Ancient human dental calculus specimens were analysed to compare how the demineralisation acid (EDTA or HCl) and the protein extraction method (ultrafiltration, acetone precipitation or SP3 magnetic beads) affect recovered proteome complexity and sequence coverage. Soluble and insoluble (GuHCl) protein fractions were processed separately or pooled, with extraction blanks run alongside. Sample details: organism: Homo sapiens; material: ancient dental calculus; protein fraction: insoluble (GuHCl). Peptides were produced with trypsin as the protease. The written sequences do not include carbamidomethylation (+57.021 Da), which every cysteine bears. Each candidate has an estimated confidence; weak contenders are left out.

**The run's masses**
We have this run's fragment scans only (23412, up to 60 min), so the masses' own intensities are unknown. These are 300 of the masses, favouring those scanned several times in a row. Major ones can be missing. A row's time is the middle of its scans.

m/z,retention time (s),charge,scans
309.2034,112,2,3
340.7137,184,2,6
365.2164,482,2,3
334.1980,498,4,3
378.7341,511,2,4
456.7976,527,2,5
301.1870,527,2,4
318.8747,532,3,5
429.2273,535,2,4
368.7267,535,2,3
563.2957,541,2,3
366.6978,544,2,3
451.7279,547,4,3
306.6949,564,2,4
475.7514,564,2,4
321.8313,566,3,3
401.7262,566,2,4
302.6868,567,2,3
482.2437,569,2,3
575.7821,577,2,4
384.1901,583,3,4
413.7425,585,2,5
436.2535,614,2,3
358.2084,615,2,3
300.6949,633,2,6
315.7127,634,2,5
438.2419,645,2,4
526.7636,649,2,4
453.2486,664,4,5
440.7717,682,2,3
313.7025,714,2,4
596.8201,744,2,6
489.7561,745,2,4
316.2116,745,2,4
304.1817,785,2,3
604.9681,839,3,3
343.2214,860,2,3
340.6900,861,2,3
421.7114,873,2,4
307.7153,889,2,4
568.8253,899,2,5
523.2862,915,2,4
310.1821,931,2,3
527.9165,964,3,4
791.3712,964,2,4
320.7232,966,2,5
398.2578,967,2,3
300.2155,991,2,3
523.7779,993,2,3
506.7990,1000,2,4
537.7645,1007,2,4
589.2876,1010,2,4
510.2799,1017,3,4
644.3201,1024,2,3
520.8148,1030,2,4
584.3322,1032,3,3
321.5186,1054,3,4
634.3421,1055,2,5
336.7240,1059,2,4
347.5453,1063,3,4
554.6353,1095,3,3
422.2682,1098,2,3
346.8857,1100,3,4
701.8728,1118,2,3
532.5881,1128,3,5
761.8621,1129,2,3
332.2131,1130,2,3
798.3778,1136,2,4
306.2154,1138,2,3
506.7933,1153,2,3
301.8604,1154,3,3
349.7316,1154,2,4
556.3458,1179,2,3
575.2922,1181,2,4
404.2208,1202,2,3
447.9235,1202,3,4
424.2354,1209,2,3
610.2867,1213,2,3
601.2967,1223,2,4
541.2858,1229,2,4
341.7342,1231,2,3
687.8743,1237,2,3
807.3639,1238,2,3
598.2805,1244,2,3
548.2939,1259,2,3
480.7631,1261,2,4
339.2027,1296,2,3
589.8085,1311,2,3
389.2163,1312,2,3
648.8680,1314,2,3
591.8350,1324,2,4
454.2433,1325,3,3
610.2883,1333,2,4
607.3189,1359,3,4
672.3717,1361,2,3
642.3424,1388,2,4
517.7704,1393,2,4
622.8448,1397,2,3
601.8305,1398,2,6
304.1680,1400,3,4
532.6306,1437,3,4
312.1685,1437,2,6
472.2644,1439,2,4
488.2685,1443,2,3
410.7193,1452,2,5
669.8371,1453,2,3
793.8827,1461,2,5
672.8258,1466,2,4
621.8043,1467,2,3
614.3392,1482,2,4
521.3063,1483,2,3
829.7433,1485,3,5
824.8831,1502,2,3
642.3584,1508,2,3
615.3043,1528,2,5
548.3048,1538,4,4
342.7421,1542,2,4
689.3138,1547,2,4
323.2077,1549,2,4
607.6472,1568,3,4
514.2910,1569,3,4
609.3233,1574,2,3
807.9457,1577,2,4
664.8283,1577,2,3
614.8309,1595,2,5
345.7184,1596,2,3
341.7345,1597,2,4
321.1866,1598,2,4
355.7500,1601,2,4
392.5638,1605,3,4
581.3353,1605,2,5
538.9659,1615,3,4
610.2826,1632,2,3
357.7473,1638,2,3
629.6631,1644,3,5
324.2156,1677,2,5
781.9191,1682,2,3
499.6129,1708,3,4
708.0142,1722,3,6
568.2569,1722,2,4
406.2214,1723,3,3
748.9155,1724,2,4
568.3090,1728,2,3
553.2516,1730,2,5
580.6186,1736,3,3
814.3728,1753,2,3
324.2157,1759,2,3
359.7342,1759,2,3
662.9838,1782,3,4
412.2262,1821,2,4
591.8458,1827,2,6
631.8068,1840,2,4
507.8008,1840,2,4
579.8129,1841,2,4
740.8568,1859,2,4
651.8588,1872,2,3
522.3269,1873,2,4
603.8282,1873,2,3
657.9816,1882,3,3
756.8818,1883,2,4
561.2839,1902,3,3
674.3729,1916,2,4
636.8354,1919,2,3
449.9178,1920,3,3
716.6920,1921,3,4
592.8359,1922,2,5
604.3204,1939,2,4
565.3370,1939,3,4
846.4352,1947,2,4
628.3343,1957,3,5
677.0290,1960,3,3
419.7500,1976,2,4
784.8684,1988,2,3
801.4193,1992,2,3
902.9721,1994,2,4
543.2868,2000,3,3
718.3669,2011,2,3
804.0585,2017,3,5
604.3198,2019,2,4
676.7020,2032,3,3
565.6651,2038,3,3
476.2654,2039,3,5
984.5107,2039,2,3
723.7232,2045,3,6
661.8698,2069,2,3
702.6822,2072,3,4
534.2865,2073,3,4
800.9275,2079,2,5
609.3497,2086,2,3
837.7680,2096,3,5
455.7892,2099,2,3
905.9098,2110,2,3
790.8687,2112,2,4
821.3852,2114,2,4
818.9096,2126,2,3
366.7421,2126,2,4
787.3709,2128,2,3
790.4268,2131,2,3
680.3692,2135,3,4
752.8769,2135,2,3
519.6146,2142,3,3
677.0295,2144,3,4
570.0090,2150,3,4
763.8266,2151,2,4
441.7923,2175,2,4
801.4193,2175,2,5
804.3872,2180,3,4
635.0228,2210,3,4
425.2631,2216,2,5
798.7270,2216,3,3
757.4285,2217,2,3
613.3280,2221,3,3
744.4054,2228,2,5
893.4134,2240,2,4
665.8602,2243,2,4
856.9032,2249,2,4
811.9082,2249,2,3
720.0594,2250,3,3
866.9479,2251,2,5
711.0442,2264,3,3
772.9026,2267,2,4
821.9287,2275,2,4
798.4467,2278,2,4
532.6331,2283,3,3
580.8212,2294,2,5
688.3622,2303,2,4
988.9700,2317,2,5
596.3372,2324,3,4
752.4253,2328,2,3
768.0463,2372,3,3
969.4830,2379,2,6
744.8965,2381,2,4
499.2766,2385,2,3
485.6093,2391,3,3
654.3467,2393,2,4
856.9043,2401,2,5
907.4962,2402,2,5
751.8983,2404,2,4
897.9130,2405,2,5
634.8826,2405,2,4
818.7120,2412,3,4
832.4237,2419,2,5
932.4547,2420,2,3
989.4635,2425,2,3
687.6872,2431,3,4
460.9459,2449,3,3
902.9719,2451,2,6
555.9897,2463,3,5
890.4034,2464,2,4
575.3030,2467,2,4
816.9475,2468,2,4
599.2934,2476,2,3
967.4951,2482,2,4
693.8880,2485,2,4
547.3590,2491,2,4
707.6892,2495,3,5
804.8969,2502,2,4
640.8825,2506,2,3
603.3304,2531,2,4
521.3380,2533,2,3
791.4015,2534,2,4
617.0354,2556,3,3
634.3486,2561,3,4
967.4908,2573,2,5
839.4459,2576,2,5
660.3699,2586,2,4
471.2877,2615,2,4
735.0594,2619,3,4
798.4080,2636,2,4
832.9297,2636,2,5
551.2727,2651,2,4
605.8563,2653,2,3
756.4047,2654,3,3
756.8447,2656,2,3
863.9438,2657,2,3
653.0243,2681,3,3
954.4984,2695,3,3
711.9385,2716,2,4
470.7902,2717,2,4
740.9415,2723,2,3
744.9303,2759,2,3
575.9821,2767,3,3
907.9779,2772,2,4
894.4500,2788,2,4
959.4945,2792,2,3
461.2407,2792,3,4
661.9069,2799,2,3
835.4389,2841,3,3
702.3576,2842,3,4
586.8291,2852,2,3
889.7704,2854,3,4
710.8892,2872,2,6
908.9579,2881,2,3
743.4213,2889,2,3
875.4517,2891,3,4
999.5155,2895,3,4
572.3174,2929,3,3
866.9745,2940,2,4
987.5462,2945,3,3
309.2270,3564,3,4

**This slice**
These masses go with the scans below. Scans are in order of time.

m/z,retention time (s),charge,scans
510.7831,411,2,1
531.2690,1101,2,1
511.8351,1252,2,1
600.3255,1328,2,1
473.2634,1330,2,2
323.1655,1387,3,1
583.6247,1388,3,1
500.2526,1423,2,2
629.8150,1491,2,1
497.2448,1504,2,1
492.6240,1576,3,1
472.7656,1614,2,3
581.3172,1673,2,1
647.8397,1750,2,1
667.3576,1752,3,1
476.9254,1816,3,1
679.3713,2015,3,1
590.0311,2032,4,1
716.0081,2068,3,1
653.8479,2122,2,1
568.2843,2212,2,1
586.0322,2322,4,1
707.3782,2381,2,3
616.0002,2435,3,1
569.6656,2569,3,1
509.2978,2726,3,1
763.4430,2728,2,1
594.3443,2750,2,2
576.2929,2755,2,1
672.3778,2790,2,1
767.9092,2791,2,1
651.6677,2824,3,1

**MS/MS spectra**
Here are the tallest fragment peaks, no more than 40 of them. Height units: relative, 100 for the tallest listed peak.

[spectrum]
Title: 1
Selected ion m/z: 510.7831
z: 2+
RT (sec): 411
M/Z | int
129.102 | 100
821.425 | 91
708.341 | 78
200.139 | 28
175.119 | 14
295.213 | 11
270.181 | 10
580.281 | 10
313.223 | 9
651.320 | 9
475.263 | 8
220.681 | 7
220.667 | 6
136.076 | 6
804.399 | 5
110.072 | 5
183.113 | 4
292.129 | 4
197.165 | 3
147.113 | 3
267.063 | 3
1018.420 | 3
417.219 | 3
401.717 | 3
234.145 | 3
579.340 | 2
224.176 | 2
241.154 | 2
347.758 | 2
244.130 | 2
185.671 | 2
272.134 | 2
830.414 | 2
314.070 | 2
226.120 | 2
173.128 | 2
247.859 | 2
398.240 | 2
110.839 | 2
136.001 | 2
ID: KALYQNAGR, probability 0.70
Fragment assignments: 821.425 is y_7; 708.341 is y_6; 200.139 is b_2; 175.119 is y_1; 295.213 is b_3-H2O; 313.223 is b_3; 136.076 is Imm-Y; 804.399 is y_7-NH3; 183.113 is b_2-NH3; 292.129 is YQ internal; 417.219 is y_4

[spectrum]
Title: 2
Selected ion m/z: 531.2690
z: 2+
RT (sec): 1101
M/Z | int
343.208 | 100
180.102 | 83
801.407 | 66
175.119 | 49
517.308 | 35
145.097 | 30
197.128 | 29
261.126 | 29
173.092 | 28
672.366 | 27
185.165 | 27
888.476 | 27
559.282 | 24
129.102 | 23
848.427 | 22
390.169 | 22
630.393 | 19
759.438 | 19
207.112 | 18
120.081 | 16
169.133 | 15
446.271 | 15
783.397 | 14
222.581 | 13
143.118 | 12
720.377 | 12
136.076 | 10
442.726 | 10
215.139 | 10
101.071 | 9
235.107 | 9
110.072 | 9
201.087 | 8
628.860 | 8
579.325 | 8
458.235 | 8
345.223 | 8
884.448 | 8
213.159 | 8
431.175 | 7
ID: LM[Oxidation]ELTDPAR, probability 0.99
Fragment assignments: 343.208 is y_3; 801.407 is y_7; 175.119 is y_1; 197.128 is b_2-CH4SO; 261.126 is b_2; 672.366 is y_6; 559.282 is y_5; 390.169 is b_3; 783.397 is y_7-H2O; 458.235 is y_4; 884.448 is y_8-CH4SO

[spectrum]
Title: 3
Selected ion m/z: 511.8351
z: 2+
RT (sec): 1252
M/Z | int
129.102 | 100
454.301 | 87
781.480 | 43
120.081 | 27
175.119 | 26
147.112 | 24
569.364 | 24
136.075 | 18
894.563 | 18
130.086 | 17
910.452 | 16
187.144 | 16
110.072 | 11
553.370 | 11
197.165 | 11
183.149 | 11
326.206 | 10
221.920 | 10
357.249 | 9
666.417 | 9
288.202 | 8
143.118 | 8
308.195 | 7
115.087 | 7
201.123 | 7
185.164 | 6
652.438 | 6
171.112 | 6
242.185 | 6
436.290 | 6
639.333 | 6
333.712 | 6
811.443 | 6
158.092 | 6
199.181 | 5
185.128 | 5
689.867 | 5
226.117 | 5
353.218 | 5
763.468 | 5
ID: KIEVVPPIK, probability 0.99
Fragment assignments: 129.102 is y_1-H2O; 454.301 is y_4; 781.480 is y_7; 147.112 is y_1; 569.364 is b_5; 894.563 is y_8; 130.086 is y_1-NH3; 553.370 is y_5; 357.249 is y_3; 666.417 is b_6; 308.195 is PPI internal; 652.438 is y_6; 242.185 is b_2; 436.290 is y_4-H2O; 333.712 is b_6^2; 353.218 is b_3-H2O; 763.468 is b_7

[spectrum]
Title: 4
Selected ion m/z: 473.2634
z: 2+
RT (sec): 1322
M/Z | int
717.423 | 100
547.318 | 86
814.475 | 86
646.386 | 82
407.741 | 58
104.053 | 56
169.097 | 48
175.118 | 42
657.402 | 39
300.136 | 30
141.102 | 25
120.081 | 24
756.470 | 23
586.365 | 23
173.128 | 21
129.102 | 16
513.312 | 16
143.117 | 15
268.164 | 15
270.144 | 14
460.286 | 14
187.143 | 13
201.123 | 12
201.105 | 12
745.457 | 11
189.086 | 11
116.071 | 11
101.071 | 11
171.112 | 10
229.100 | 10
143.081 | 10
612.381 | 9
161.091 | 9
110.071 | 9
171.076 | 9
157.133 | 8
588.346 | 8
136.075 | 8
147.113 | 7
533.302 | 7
ID: MPAVSITAR, probability 0.70
Fragment assignments: 717.423 is y_7; 547.318 is y_5; 814.475 is y_8; 646.386 is y_6; 407.741 is y_8^2; 104.053 is Imm-M; 169.097 is PA internal; 175.118 is y_1; 300.136 is b_3; 141.102 is PA-CO internal; 173.128 is SI-CO internal; 143.117 is AV-CO internal; 268.164 is PAV internal; 460.286 is y_4; 201.123 is SI internal; 201.105 is a_2; 171.112 is AV internal; 229.100 is b_2

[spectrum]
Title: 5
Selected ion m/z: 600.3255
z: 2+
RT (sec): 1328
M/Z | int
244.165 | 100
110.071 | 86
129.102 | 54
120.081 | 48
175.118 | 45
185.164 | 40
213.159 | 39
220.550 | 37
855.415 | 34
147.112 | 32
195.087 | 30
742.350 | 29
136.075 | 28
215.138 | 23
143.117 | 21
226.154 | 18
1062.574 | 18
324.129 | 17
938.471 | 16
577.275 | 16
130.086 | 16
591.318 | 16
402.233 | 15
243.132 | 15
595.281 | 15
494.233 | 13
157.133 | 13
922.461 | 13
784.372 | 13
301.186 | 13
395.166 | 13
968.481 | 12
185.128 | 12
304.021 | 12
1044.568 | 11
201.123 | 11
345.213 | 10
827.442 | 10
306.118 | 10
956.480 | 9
ID: HGEAVTFLTPK, probability 0.99
Fragment assignments: 244.165 is y_2; 110.071 is Imm-H; 129.102 is y_1-H2O; 120.081 is Imm-F; 147.112 is y_1; 195.087 is b_2; 742.350 is b_7; 215.138 is LT internal; 226.154 is y_2-H2O; 1062.574 is y_10; 324.129 is b_3; 938.471 is b_9-H2O; 577.275 is b_6-H2O; 130.086 is y_1-NH3; 591.318 is precursor-H2O^2; 595.281 is b_6; 494.233 is b_5; 395.166 is b_4; 1044.568 is y_10-H2O; 201.123 is VT internal; 345.213 is y_3; 306.118 is b_3-H2O; 956.480 is b_9

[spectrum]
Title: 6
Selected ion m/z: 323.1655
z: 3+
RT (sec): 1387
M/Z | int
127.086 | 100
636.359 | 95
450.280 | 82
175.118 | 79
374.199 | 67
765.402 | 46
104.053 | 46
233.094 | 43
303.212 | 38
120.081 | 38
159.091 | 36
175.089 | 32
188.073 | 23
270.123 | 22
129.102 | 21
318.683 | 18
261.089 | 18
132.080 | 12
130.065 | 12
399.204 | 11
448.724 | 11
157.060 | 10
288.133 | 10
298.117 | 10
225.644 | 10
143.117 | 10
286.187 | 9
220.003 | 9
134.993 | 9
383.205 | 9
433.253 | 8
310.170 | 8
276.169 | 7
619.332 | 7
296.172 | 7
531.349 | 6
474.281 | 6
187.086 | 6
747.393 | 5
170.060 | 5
ID: AMEWFKR, probability 0.99
Fragment assignments: 636.359 is y_4; 450.280 is y_3; 175.118 is y_1; 374.199 is y_5-H2O^2; 765.402 is y_5; 104.053 is Imm-M; 233.094 is ME-CO internal; 303.212 is y_2; 120.081 is Imm-F; 159.091 is Imm-W; 175.089 is a_2; 318.683 is y_4^2; 261.089 is ME internal; 448.724 is y_6^2; 225.644 is y_3^2; 286.187 is y_2-NH3; 383.205 is y_5^2; 433.253 is y_3-NH3; 310.170 is y_4-NH3^2; 276.169 is FK internal; 619.332 is y_4-NH3; 747.393 is y_5-H2O

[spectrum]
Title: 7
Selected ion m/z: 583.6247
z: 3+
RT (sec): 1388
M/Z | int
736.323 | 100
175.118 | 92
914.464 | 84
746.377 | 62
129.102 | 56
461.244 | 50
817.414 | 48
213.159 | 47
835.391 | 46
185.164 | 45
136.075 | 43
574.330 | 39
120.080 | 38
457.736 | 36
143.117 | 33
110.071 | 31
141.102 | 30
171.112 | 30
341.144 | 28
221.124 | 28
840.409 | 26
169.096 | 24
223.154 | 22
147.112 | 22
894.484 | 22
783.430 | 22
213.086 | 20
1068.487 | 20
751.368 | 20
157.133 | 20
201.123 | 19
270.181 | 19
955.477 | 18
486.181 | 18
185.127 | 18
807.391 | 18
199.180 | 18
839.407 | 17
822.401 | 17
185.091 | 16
ID: HIGPDTDVPAGDIGTGAR, probability 0.90
Fragment assignments: 736.323 is b_7; 175.118 is y_1; 914.464 is y_10; 746.377 is y_8; 461.244 is y_5; 817.414 is y_9; 835.391 is b_8; 574.330 is y_6; 457.736 is y_10^2; 143.117 is IG-CO internal; 110.071 is Imm-H; 141.102 is PA-CO internal; 171.112 is IG internal; 341.144 is PAGD internal; 169.096 is PA internal; 223.154 is a_2; 213.086 is PD internal; 807.391 is a_8; 185.091 is PD-CO internal

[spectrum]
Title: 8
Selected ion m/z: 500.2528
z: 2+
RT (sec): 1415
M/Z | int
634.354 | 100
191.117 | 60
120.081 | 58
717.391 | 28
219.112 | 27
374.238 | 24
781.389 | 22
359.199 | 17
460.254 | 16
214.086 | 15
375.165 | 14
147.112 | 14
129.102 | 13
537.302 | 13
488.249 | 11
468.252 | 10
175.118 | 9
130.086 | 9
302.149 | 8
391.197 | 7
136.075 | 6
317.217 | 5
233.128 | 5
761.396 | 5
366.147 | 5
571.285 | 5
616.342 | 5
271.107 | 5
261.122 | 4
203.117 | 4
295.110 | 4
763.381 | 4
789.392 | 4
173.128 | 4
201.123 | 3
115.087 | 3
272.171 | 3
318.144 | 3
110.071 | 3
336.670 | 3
ID: AFM[Oxidation]PYGGIK, probability 0.99
Fragment assignments: 634.354 is y_6; 191.117 is a_2; 120.081 is Imm-F; 717.391 is y_7-CH4SO; 219.112 is b_2; 374.238 is y_4; 781.389 is y_7; 359.199 is y_7-CH4SO^2; 375.165 is PYGG internal; 147.112 is y_1; 129.102 is y_1-H2O; 537.302 is y_5; 488.249 is PYGGI internal; 468.252 is precursor-CH4SO^2; 130.086 is y_1-NH3; 302.149 is b_3-CH4SO; 391.197 is y_7^2; 136.075 is Imm-Y; 317.217 is y_3; 233.128 is PY-CO internal; 366.147 is b_3; 261.122 is PY internal; 295.110 is FM[Oxidation] internal; 789.392 is b_8-CH4SO; 318.144 is PYG internal

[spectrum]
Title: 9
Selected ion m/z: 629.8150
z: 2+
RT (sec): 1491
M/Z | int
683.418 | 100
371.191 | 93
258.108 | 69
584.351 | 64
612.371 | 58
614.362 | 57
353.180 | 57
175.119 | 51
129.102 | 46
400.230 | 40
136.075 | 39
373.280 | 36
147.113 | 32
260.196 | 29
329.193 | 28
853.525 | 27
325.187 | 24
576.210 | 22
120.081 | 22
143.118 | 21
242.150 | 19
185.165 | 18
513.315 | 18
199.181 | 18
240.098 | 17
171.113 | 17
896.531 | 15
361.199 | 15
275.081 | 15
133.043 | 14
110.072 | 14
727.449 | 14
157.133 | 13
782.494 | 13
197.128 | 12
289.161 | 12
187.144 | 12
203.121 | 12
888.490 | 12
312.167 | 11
ID: DSCNVVALAPGR, probability 0.99
Fragment assignments: 683.418 is y_7; 584.351 is y_6; 175.119 is y_1; 400.230 is y_4; 329.193 is y_3; 576.210 is b_5; 513.315 is y_5; 896.531 is y_9; 133.043 is Imm-C(cam); 782.494 is y_8; 312.167 is y_3-NH3

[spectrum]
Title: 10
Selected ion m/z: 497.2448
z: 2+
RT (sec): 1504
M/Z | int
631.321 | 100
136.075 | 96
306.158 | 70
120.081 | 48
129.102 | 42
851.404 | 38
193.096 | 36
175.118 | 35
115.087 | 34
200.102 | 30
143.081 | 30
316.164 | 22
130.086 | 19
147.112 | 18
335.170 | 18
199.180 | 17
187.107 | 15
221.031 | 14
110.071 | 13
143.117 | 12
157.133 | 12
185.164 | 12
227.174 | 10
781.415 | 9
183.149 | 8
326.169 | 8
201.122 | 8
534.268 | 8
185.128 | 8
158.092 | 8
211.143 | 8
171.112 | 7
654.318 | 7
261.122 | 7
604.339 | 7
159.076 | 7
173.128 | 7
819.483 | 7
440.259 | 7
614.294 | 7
ID: AAGYPLDMR, probability 0.95
Fragment assignments: 631.321 is y_5; 136.075 is Imm-Y; 306.158 is y_2; 851.404 is y_7; 175.118 is y_1; 115.087 is a_2; 200.102 is b_3; 143.081 is b_2; 316.164 is y_5^2; 183.149 is PL-CO internal; 326.169 is PLD internal; 534.268 is y_4; 158.092 is y_1-NH3; 211.143 is PL internal; 261.122 is YP internal; 614.294 is y_5-NH3

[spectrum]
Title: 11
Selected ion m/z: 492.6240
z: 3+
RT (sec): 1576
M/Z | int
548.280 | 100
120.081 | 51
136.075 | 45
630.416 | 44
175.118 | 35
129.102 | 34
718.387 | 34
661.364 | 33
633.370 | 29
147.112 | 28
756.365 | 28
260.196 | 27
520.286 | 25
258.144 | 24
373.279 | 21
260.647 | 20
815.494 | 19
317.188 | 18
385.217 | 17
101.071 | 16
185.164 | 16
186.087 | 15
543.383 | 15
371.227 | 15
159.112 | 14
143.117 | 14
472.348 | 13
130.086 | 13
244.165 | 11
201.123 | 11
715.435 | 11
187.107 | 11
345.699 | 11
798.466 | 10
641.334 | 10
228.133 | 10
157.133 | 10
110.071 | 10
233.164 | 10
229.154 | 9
ID: TLAFSIPILMQ[Deamidated]LK, probability 0.90
Fragment assignments: 120.081 is Imm-F; 129.102 is y_1-H2O; 633.370 is b_6; 147.112 is y_1; 260.196 is y_2; 520.286 is b_5; 260.647 is y_4^2; 317.188 is y_5^2; 130.086 is y_1-NH3

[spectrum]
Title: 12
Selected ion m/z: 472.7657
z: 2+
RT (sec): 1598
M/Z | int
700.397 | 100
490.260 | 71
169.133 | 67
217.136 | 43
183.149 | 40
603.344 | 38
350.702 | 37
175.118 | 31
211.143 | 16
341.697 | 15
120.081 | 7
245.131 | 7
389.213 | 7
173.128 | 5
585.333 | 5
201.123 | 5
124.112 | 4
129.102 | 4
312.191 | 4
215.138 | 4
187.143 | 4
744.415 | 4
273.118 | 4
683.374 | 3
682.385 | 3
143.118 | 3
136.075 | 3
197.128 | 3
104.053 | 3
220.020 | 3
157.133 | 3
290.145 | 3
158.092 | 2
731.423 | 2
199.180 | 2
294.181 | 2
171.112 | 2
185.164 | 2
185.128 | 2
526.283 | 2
ID: LMPLTVDR, probability 0.99
Fragment assignments: 700.397 is y_6; 490.260 is y_4; 217.136 is a_2; 183.149 is PL-CO internal; 603.344 is y_5; 350.702 is y_6^2; 175.118 is y_1; 211.143 is PL internal; 341.697 is y_6-H2O^2; 245.131 is b_2; 389.213 is y_3; 173.128 is TV-CO internal; 585.333 is y_5-H2O; 201.123 is TV internal; 312.191 is PLT internal; 215.138 is LT internal; 187.143 is LT-CO internal; 273.118 is y_2-NH3; 683.374 is y_6-NH3; 682.385 is y_6-H2O; 197.128 is LT-H2O internal; 104.053 is Imm-M; 290.145 is y_2; 158.092 is y_1-NH3; 294.181 is PLT-H2O internal; 526.283 is PLTVD internal

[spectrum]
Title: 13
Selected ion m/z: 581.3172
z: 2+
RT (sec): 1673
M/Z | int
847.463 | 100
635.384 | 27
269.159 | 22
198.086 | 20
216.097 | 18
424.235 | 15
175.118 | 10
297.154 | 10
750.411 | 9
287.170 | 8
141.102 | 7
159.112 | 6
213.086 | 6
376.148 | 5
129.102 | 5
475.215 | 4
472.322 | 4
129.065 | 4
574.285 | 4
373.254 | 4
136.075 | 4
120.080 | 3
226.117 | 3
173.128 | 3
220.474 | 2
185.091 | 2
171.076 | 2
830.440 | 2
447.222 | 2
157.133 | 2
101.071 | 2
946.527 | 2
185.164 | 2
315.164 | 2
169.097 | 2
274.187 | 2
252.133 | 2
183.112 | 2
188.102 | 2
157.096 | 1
ID: AGSVPDYVVVR, probability 0.99
Fragment assignments: 847.463 is y_7; 635.384 is y_5; 198.086 is b_3-H2O; 216.097 is b_3; 424.235 is y_7^2; 175.118 is y_1; 297.154 is b_4-H2O; 750.411 is y_6; 287.170 is a_4; 213.086 is PD internal; 376.148 is PDY internal; 475.215 is VPDY internal; 472.322 is y_4; 129.065 is b_2; 574.285 is PDYVV internal; 373.254 is y_3; 136.075 is Imm-Y; 185.091 is PD-CO internal; 830.440 is y_7-NH3; 101.071 is a_2; 946.527 is y_8; 315.164 is b_4; 274.187 is y_2; 188.102 is a_3

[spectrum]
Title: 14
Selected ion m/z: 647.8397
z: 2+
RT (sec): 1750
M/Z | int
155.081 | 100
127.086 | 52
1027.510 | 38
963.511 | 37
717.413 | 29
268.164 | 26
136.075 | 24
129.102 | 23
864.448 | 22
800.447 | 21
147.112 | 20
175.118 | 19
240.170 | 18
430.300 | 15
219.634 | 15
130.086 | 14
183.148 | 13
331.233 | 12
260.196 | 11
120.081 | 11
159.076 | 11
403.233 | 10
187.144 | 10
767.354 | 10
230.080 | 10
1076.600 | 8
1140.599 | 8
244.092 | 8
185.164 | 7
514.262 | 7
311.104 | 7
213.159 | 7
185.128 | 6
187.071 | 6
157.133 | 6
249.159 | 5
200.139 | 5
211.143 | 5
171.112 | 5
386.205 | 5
ID: GPIYM[Oxidation]ATDVALK, probability 0.99
Fragment assignments: 155.081 is b_2; 127.086 is a_2; 1027.510 is y_9; 963.511 is y_9-CH4SO; 717.413 is y_7; 268.164 is b_3; 136.075 is Imm-Y; 129.102 is y_1-H2O; 864.448 is y_8; 800.447 is y_8-CH4SO; 147.112 is y_1; 240.170 is a_3; 430.300 is y_4; 130.086 is y_1-NH3; 183.148 is PI-CO internal; 331.233 is y_3; 260.196 is y_2; 1076.600 is y_10-CH4SO; 1140.599 is y_10; 514.262 is y_9^2; 311.104 is YM[Oxidation] internal; 185.128 is AL internal; 157.133 is AL-CO internal; 211.143 is PI internal; 171.112 is VA internal

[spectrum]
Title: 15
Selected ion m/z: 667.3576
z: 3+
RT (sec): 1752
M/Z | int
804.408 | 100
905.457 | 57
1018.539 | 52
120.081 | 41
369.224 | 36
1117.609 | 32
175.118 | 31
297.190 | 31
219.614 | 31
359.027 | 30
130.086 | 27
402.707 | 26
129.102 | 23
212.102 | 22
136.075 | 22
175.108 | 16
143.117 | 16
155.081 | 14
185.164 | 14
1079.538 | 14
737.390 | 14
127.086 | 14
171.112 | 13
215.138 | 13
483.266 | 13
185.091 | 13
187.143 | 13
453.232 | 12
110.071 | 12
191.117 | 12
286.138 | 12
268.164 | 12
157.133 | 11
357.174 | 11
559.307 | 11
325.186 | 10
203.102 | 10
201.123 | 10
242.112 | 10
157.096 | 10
ID: TTGPGLADGIVITPSHNPPR, probability 0.99
Fragment assignments: 804.408 is y_7; 905.457 is y_8; 1018.539 is y_9; 369.224 is y_3; 1117.609 is y_10; 175.118 is y_1; 402.707 is y_7^2; 212.102 is NP internal; 175.108 is a_2; 143.117 is GL-CO internal; 155.081 is GP internal; 737.390 is y_14^2; 127.086 is GP-CO internal; 171.112 is GL internal; 215.138 is IT internal; 483.266 is y_4; 185.091 is b_2-H2O; 187.143 is IT-CO internal; 453.232 is y_8^2; 110.071 is Imm-H; 286.138 is DGI internal; 268.164 is PGL internal; 357.174 is b_4; 559.307 is y_10^2; 325.186 is GPGL internal; 203.102 is b_2; 242.112 is b_3-H2O

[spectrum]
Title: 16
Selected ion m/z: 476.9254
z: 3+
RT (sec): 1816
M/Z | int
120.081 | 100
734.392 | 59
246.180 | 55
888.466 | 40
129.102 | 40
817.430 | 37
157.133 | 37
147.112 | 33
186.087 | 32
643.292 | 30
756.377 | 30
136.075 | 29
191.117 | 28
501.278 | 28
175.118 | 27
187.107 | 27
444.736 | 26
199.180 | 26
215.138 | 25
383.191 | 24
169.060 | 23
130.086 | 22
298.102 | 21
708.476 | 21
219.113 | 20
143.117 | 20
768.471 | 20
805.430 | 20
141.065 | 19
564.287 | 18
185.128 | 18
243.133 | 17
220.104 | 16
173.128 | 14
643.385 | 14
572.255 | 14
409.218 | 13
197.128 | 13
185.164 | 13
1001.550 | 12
ID: GLEQLQSAWAGLR, probability 0.90
Fragment assignments: 888.466 is y_8; 501.278 is y_9^2; 175.118 is y_1; 444.736 is y_8^2; 143.117 is a_2; 1001.550 is y_9

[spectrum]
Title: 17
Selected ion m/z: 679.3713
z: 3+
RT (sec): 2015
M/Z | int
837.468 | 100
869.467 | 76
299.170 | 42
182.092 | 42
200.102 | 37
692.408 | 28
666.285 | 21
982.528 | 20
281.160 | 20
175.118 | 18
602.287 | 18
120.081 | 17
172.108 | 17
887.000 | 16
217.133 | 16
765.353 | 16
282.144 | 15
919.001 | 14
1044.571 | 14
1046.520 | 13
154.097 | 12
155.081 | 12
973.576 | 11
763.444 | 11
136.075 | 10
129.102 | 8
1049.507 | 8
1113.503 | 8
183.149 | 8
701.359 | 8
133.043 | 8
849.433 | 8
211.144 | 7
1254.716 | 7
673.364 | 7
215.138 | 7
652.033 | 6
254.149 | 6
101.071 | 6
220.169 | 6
ID: QAVPLIRPDAPLVGTGM[Oxidation]ER, probability 0.90
Fragment assignments: 837.468 is y_16-CH4SO^2; 869.467 is y_16^2; 299.170 is b_3; 182.092 is b_2-H2O; 200.102 is b_2; 692.408 is PLIRPD internal; 666.285 is y_6; 982.528 is y_10-CH4SO; 281.160 is b_3-H2O; 175.118 is y_1; 602.287 is y_6-CH4SO; 172.108 is a_2; 887.000 is y_17-CH4SO^2; 765.353 is y_7; 282.144 is b_3-NH3; 919.001 is y_17^2; 1044.571 is b_10-NH3; 1046.520 is y_10; 183.149 is PL-CO internal; 701.359 is y_7-CH4SO; 211.144 is PL internal; 1254.716 is b_12-NH3; 673.364 is precursor-H2O^3; 101.071 is a_1

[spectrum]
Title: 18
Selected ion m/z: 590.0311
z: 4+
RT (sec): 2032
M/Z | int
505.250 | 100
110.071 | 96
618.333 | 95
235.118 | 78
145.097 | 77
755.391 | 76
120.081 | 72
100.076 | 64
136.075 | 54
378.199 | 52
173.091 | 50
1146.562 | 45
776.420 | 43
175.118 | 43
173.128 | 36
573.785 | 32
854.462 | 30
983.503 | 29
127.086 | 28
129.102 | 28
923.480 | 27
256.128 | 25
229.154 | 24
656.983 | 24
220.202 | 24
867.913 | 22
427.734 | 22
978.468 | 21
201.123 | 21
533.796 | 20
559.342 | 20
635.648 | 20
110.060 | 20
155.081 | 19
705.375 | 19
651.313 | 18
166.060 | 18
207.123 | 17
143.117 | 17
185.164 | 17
ID: ATTDPHSGPM[Oxidation]SIYEVHIGSWR, probability 0.99
Fragment assignments: 505.250 is y_4; 110.071 is Imm-H; 618.333 is y_5; 235.118 is PH internal; 145.097 is a_2; 755.391 is y_6; 136.075 is Imm-Y; 378.199 is y_6^2; 173.091 is b_2; 1146.562 is y_9; 175.118 is y_1; 173.128 is SI-CO internal; 573.785 is y_9^2; 854.462 is y_7; 983.503 is y_8; 256.128 is b_3-H2O; 656.983 is y_17^3; 867.913 is y_15^2; 427.734 is y_7^2; 201.123 is SI internal; 155.081 is b_2-H2O; 207.123 is PH-CO internal

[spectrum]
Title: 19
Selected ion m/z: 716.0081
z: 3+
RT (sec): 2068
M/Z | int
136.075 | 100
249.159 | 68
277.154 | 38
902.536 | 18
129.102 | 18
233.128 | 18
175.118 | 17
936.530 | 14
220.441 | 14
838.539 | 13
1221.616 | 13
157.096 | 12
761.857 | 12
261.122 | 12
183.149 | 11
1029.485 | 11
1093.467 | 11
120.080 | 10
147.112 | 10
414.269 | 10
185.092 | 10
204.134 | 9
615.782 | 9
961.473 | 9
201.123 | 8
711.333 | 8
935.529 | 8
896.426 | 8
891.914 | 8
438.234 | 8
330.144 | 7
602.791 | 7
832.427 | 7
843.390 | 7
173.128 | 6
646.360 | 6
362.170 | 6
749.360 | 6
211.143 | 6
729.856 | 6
ID: YLSPYTGSAIGQHWMYSGK, probability 0.90
Fragment assignments: 136.075 is Imm-Y; 249.159 is a_2; 277.154 is b_2; 129.102 is y_1-H2O; 233.128 is PY-CO internal; 157.096 is SP-CO internal; 761.857 is y_14^2; 261.122 is PY internal; 147.112 is y_1; 185.092 is SP internal; 204.134 is y_2; 201.123 is LS internal; 711.333 is y_13^2; 891.914 is y_16^2; 843.390 is y_15^2; 173.128 is LS-CO internal; 362.170 is PYT internal

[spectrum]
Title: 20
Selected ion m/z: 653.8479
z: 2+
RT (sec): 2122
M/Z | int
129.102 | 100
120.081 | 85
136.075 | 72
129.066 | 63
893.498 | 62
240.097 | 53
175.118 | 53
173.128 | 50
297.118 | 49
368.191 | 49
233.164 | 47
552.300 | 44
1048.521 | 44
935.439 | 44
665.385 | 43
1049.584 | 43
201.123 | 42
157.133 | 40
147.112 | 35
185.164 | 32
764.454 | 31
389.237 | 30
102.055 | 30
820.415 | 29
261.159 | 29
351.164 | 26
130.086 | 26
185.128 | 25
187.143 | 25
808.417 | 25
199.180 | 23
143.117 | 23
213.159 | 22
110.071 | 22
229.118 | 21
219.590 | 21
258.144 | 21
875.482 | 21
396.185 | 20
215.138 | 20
ID: EQGVEVLYIEK, probability 0.50; alternatively EQGVEVLYLEK, probability 0.50
The I/L forms fit the peaks equally well.
Fragment assignments for the leading candidate: 129.102 is y_1-H2O; 136.075 is Imm-Y; 893.498 is y_7; 240.097 is b_2-H2O; 297.118 is b_3-H2O; 552.300 is y_4; 665.385 is y_5; 1049.584 is y_9; 147.112 is y_1; 764.454 is y_6; 389.237 is y_3; 102.055 is a_1; 130.086 is y_1-NH3; 258.144 is y_2-H2O; 875.482 is y_7-H2O; 396.185 is b_4-H2O

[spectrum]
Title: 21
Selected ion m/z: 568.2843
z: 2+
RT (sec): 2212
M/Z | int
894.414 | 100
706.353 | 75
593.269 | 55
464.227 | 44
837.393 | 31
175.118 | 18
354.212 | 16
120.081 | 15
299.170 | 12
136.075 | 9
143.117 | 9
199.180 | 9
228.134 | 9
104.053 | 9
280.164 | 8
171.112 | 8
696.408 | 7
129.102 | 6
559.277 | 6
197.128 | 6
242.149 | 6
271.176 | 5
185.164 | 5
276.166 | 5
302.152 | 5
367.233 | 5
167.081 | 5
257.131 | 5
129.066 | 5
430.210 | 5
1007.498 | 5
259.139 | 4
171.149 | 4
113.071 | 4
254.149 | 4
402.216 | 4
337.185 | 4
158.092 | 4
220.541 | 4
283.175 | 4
ID: AGLGMLEGMTR, probability 0.99
Fragment assignments: 894.414 is y_8; 706.353 is y_6; 593.269 is y_5; 464.227 is y_4; 837.393 is y_7; 175.118 is y_1; 299.170 is b_4; 143.117 is GL-CO internal; 228.134 is GLG internal; 104.053 is Imm-M; 171.112 is GL internal; 559.277 is precursor-H2O^2; 242.149 is b_3; 271.176 is a_4; 276.166 is y_2; 302.152 is LGM internal; 129.066 is b_2; 430.210 is b_5; 1007.498 is y_9; 259.139 is y_2-NH3; 402.216 is a_5; 158.092 is y_1-NH3

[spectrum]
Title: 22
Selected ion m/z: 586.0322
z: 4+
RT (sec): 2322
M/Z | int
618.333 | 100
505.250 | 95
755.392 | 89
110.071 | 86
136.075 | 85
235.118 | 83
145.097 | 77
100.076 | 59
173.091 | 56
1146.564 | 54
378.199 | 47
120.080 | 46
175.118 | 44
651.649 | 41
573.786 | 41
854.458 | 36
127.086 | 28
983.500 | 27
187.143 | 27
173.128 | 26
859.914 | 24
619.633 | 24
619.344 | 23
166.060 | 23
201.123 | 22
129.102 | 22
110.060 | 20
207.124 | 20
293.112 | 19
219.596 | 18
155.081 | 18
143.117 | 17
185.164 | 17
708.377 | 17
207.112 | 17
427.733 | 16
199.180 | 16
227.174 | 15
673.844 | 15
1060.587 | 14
Relative to scan 18, the neutral mass is about 16.00 Da lighter. Shared peaks include scan 18's y_5, y_6, y_6^2, y_7, y_7^2, y_8, y_9 and y_9^2. Shifted by that mass, divided by the ion's charge: that scan's y_15^2 to 859.914, y_17^3 to 651.649.
ID: ATTDPHSGPMSIYEVHIGSWR, probability 0.99
Fragment assignments: 618.333 is y_5; 505.250 is y_4; 755.392 is y_6; 110.071 is Imm-H; 136.075 is Imm-Y; 235.118 is PH internal; 145.097 is a_2; 173.091 is b_2; 1146.564 is y_9; 378.199 is y_6^2; 175.118 is y_1; 651.649 is y_17^3; 573.786 is y_9^2; 854.458 is y_7; 983.500 is y_8; 173.128 is SI-CO internal; 859.914 is y_15^2; 201.123 is SI internal; 207.124 is PH-CO internal; 293.112 is YE internal; 155.081 is b_2-H2O; 427.733 is y_7^2; 673.844 is y_11^2

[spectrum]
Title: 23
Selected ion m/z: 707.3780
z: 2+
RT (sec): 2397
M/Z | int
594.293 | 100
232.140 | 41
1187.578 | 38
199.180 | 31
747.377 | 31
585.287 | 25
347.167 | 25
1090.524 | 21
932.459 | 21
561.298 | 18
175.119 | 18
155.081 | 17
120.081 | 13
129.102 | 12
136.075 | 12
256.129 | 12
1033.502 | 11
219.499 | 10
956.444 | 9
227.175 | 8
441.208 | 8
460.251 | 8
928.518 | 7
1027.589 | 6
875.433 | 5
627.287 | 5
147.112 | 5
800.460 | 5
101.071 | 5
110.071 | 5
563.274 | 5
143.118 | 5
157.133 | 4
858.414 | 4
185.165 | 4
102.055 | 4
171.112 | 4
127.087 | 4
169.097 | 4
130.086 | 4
ID: LIPGTGQWTLN[Deamidated]GR, probability 0.99
Fragment assignments: 594.293 is y_11^2; 232.140 is y_2; 1187.578 is y_11; 199.180 is a_2; 747.377 is y_6; 585.287 is y_11-H2O^2; 347.167 is y_3; 1090.524 is y_10; 932.459 is y_8; 561.298 is y_5; 175.119 is y_1; 155.081 is PG internal; 256.129 is PGT internal; 1033.502 is y_9; 227.175 is b_2; 441.208 is PGTGQ internal; 460.251 is y_4; 875.433 is y_7; 627.287 is PGTGQW internal; 101.071 is Imm-Q; 858.414 is y_7-NH3; 127.087 is PG-CO internal

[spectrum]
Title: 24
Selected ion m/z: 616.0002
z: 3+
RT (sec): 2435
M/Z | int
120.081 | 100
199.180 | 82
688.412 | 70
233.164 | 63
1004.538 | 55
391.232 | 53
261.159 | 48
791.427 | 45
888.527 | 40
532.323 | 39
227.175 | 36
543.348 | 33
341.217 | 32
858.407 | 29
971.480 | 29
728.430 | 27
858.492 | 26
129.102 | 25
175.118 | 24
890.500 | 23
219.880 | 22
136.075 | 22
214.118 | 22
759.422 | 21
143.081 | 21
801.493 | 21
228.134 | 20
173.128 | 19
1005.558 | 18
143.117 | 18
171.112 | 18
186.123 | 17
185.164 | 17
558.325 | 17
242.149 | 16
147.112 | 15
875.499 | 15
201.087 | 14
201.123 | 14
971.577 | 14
ID: PDRPTGSFLFLGPTGVGK, probability 0.90
Fragment assignments: 120.081 is Imm-F; 858.407 is b_8; 971.480 is b_9; 728.430 is y_8; 129.102 is y_1-H2O; 186.123 is y_2-H2O; 558.325 is y_6; 147.112 is y_1; 875.499 is y_9

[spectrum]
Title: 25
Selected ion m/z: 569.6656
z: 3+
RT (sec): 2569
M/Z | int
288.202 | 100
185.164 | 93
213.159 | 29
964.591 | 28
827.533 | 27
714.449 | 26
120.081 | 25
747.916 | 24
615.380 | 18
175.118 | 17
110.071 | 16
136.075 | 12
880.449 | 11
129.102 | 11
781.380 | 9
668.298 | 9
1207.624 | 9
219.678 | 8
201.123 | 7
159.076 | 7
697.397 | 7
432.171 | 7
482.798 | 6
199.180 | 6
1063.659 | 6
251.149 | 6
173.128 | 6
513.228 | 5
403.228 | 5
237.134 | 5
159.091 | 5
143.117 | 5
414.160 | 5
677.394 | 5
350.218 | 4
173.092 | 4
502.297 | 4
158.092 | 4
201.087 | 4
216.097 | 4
ID: LVTGGTDVHLVLVDLR, probability 0.99
Fragment assignments: 288.202 is y_2; 185.164 is a_2; 213.159 is b_2; 964.591 is y_8; 827.533 is y_7; 714.449 is y_6; 747.916 is y_14^2; 615.380 is y_5; 175.118 is y_1; 110.071 is Imm-H; 880.449 is b_9; 201.123 is VT internal; 159.076 is TG internal; 697.397 is y_13^2; 482.798 is y_8^2; 1063.659 is y_9; 251.149 is HL internal; 173.128 is VT-CO internal; 403.228 is y_3; 237.134 is VH internal; 350.218 is VHL internal; 502.297 is y_4; 158.092 is y_1-NH3; 216.097 is TGG internal

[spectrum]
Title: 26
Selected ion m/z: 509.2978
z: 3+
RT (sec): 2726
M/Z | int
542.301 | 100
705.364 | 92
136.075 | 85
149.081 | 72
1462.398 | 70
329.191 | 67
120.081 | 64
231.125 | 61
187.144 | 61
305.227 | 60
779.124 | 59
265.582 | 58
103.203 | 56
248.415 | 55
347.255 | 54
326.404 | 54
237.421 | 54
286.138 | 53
ID: AVDIPIVLYNVPGR, probability 0.90
Fragment assignments: 542.301 is y_5; 705.364 is y_6; 136.075 is Imm-Y; 329.191 is y_3; 286.138 is b_3

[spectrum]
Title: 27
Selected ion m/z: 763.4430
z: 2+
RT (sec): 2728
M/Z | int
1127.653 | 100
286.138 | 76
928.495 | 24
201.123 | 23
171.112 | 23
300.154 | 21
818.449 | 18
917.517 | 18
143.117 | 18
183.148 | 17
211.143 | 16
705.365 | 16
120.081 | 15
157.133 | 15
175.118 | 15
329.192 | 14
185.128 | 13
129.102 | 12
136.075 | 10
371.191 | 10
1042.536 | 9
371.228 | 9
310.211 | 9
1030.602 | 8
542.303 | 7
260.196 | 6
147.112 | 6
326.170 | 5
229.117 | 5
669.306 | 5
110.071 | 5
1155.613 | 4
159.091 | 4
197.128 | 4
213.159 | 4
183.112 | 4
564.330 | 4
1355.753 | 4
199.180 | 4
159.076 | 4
Same neutral mass as scan 26, at another charge and at about the same time. The peaks in common include scan 26's b_3, y_3, y_5 and y_6.
ID: AVDIPIVLYNVPGR, probability 0.99
Fragment assignments: 1127.653 is y_10; 286.138 is b_3; 201.123 is DI-CO internal; 171.112 is b_2; 818.449 is y_7; 917.517 is y_8; 143.117 is a_2; 183.148 is IP-CO internal; 211.143 is IP internal; 705.365 is y_6; 175.118 is y_1; 329.192 is y_3; 136.075 is Imm-Y; 310.211 is PIV internal; 1030.602 is y_9; 542.303 is y_5; 326.170 is DIP internal; 229.117 is DI internal; 197.128 is VP internal; 213.159 is IV internal; 564.330 is y_10^2; 1355.753 is y_12

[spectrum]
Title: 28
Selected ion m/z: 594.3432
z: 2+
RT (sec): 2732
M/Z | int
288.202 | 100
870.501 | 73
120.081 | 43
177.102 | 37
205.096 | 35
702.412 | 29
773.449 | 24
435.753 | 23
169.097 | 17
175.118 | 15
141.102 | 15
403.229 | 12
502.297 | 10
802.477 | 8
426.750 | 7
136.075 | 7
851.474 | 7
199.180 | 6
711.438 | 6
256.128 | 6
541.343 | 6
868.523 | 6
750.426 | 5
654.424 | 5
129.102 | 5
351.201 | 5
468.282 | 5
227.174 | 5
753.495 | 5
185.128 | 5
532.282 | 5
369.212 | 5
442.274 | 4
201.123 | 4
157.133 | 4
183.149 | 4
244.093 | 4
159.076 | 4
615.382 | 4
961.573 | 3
ID: GFLPASLVDLR, probability 0.99
Fragment assignments: 288.202 is y_2; 870.501 is y_8; 120.081 is Imm-F; 177.102 is a_2; 205.096 is b_2; 702.412 is y_6; 773.449 is y_7; 435.753 is y_8^2; 169.097 is PA internal; 175.118 is y_1; 141.102 is PA-CO internal; 403.229 is y_3; 502.297 is y_4; 426.750 is y_8-H2O^2; 256.128 is PAS internal; 468.282 is PASLV internal; 369.212 is LPAS internal; 201.123 is SL internal; 159.076 is AS internal; 615.382 is y_5

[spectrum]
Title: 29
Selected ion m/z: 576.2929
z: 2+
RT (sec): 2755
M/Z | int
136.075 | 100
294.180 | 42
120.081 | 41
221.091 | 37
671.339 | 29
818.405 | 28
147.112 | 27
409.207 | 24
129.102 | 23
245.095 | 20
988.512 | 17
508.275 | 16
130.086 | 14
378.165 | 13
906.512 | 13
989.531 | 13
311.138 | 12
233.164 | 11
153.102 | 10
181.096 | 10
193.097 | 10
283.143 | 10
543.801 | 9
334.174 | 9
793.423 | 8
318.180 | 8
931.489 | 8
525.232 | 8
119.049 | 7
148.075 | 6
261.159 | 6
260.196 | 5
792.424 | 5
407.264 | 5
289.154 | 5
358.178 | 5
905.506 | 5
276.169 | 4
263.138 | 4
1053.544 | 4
ID: YGLFYVDFK, probability 0.99
Fragment assignments: 136.075 is Imm-Y; 294.180 is y_2; 120.081 is Imm-F; 221.091 is b_2; 671.339 is y_5; 818.405 is y_6; 147.112 is y_1; 409.207 is y_3; 129.102 is y_1-H2O; 988.512 is y_8; 508.275 is y_4; 130.086 is y_1-NH3; 378.165 is YVD internal; 311.138 is FY internal; 233.164 is LF-CO internal; 193.097 is a_2; 283.143 is FY-CO internal; 334.174 is b_3; 318.180 is GLF internal; 931.489 is y_7; 525.232 is FYVD internal; 261.159 is LF internal; 276.169 is y_2-H2O; 263.138 is YV internal

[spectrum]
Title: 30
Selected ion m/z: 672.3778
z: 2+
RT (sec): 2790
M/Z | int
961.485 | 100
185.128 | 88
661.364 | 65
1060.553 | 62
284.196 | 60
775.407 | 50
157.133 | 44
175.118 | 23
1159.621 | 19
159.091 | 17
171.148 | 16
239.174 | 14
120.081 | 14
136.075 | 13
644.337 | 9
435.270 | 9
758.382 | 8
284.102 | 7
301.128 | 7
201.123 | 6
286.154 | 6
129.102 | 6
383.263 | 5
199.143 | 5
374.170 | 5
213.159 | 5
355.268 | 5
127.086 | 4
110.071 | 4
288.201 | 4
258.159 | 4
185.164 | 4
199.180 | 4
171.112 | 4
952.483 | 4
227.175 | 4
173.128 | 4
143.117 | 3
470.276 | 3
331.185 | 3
ID: ALVVWNPEFLR, probability 0.99
Fragment assignments: 961.485 is y_7; 185.128 is b_2; 661.364 is y_5; 1060.553 is y_8; 284.196 is b_3; 775.407 is y_6; 157.133 is a_2; 175.118 is y_1; 1159.621 is y_9; 159.091 is Imm-W; 171.148 is VV-CO internal; 120.081 is Imm-F; 644.337 is y_5-NH3; 435.270 is y_3; 758.382 is y_6-NH3; 301.128 is WN internal; 286.154 is VW internal; 383.263 is b_4; 199.143 is VV internal; 374.170 is PEF internal; 213.159 is LV internal; 355.268 is a_4; 288.201 is y_2; 258.159 is VW-CO internal; 185.164 is LV-CO internal; 331.185 is y_5^2

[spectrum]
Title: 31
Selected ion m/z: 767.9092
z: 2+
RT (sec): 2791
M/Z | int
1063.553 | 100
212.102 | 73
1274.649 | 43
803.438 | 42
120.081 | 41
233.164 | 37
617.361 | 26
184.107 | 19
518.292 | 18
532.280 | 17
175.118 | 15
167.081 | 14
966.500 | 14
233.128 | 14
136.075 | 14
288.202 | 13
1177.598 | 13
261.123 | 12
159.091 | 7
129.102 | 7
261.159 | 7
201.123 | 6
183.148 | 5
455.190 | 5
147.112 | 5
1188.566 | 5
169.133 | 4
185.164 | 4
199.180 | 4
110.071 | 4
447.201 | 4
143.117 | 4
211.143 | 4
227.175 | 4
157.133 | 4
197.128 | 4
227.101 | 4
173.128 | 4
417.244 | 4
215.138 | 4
ID: FIPNPYWVTELR, probability 0.99
Fragment assignments: 1063.553 is y_8; 212.102 is PN internal; 1274.649 is y_10; 803.438 is y_6; 120.081 is Imm-F; 233.164 is a_2; 617.361 is y_5; 184.107 is PN-CO internal; 518.292 is y_4; 532.280 is y_8^2; 175.118 is y_1; 966.500 is y_7; 233.128 is PY-CO internal; 136.075 is Imm-Y; 288.202 is y_2; 1177.598 is y_9; 261.123 is PY internal; 159.091 is Imm-W; 261.159 is b_2; 201.123 is VT internal; 183.148 is IP-CO internal; 447.201 is PYW internal; 211.143 is IP internal; 173.128 is VT-CO internal; 417.244 is y_3

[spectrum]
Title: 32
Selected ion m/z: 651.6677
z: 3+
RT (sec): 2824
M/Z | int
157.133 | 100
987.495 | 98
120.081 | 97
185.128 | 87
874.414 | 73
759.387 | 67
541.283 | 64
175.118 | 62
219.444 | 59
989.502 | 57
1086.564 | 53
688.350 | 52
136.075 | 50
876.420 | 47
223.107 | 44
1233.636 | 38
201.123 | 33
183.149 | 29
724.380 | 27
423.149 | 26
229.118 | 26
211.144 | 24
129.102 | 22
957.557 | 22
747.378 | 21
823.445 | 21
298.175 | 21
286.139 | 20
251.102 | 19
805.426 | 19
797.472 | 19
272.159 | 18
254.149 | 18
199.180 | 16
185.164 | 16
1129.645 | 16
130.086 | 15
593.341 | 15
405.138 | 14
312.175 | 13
ID: LASYGDIFVLDAFGTAHR, probability 0.99
Fragment assignments: 157.133 is a_2; 987.495 is y_9; 120.081 is Imm-F; 185.128 is b_2; 874.414 is y_8; 759.387 is y_7; 541.283 is y_5; 175.118 is y_1; 1086.564 is y_10; 688.350 is y_6; 136.075 is Imm-Y; 876.420 is y_16-NH3^2; 223.107 is SY-CO internal; 1233.636 is y_11; 201.123 is DI-CO internal; 423.149 is SYGD internal; 229.118 is DI internal; 286.139 is GDI internal; 251.102 is SY internal; 272.159 is b_3; 254.149 is b_3-H2O; 312.175 is y_2

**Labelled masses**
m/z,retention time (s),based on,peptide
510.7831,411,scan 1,KALYQNAGR (uncertain)
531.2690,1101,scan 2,LM[Oxidation]ELTDPAR
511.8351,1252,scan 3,KIEVVPPIK
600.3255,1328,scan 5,HGEAVTFLTPK
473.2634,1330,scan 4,MPAVSITAR (uncertain)
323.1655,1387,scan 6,AMEWFKR
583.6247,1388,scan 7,HIGPDTDVPAGDIGTGAR
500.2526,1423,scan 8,AFM[Oxidation]PYGGIK
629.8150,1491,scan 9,DSCNVVALAPGR
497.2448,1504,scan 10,AAGYPLDMR
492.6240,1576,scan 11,TLAFSIPILMQ[Deamidated]LK
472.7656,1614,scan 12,LMPLTVDR
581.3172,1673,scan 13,AGSVPDYVVVR
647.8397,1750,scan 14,GPIYM[Oxidation]ATDVALK
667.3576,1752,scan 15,TTGPGLADGIVITPSHNPPR
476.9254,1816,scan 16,GLEQLQSAWAGLR
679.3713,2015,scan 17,QAVPLIRPDAPLVGTGM[Oxidation]ER
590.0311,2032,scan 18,ATTDPHSGPM[Oxidation]SIYEVHIGSWR
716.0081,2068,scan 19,YLSPYTGSAIGQHWMYSGK
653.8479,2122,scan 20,EQGVEVLYIEK (I or L uncertain)
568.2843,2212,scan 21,AGLGMLEGMTR
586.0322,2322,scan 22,ATTDPHSGPMSIYEVHIGSWR
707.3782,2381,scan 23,LIPGTGQWTLN[Deamidated]GR
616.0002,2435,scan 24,PDRPTGSFLFLGPTGVGK
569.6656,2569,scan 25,LVTGGTDVHLVLVDLR
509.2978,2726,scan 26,AVDIPIVLYNVPGR
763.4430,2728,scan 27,AVDIPIVLYNVPGR
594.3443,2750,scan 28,GFLPASLVDLR
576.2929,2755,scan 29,YGLFYVDFK
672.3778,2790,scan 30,ALVVWNPEFLR
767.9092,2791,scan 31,FIPNPYWVTELR
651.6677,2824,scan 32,LASYGDIFVLDAFGTAHR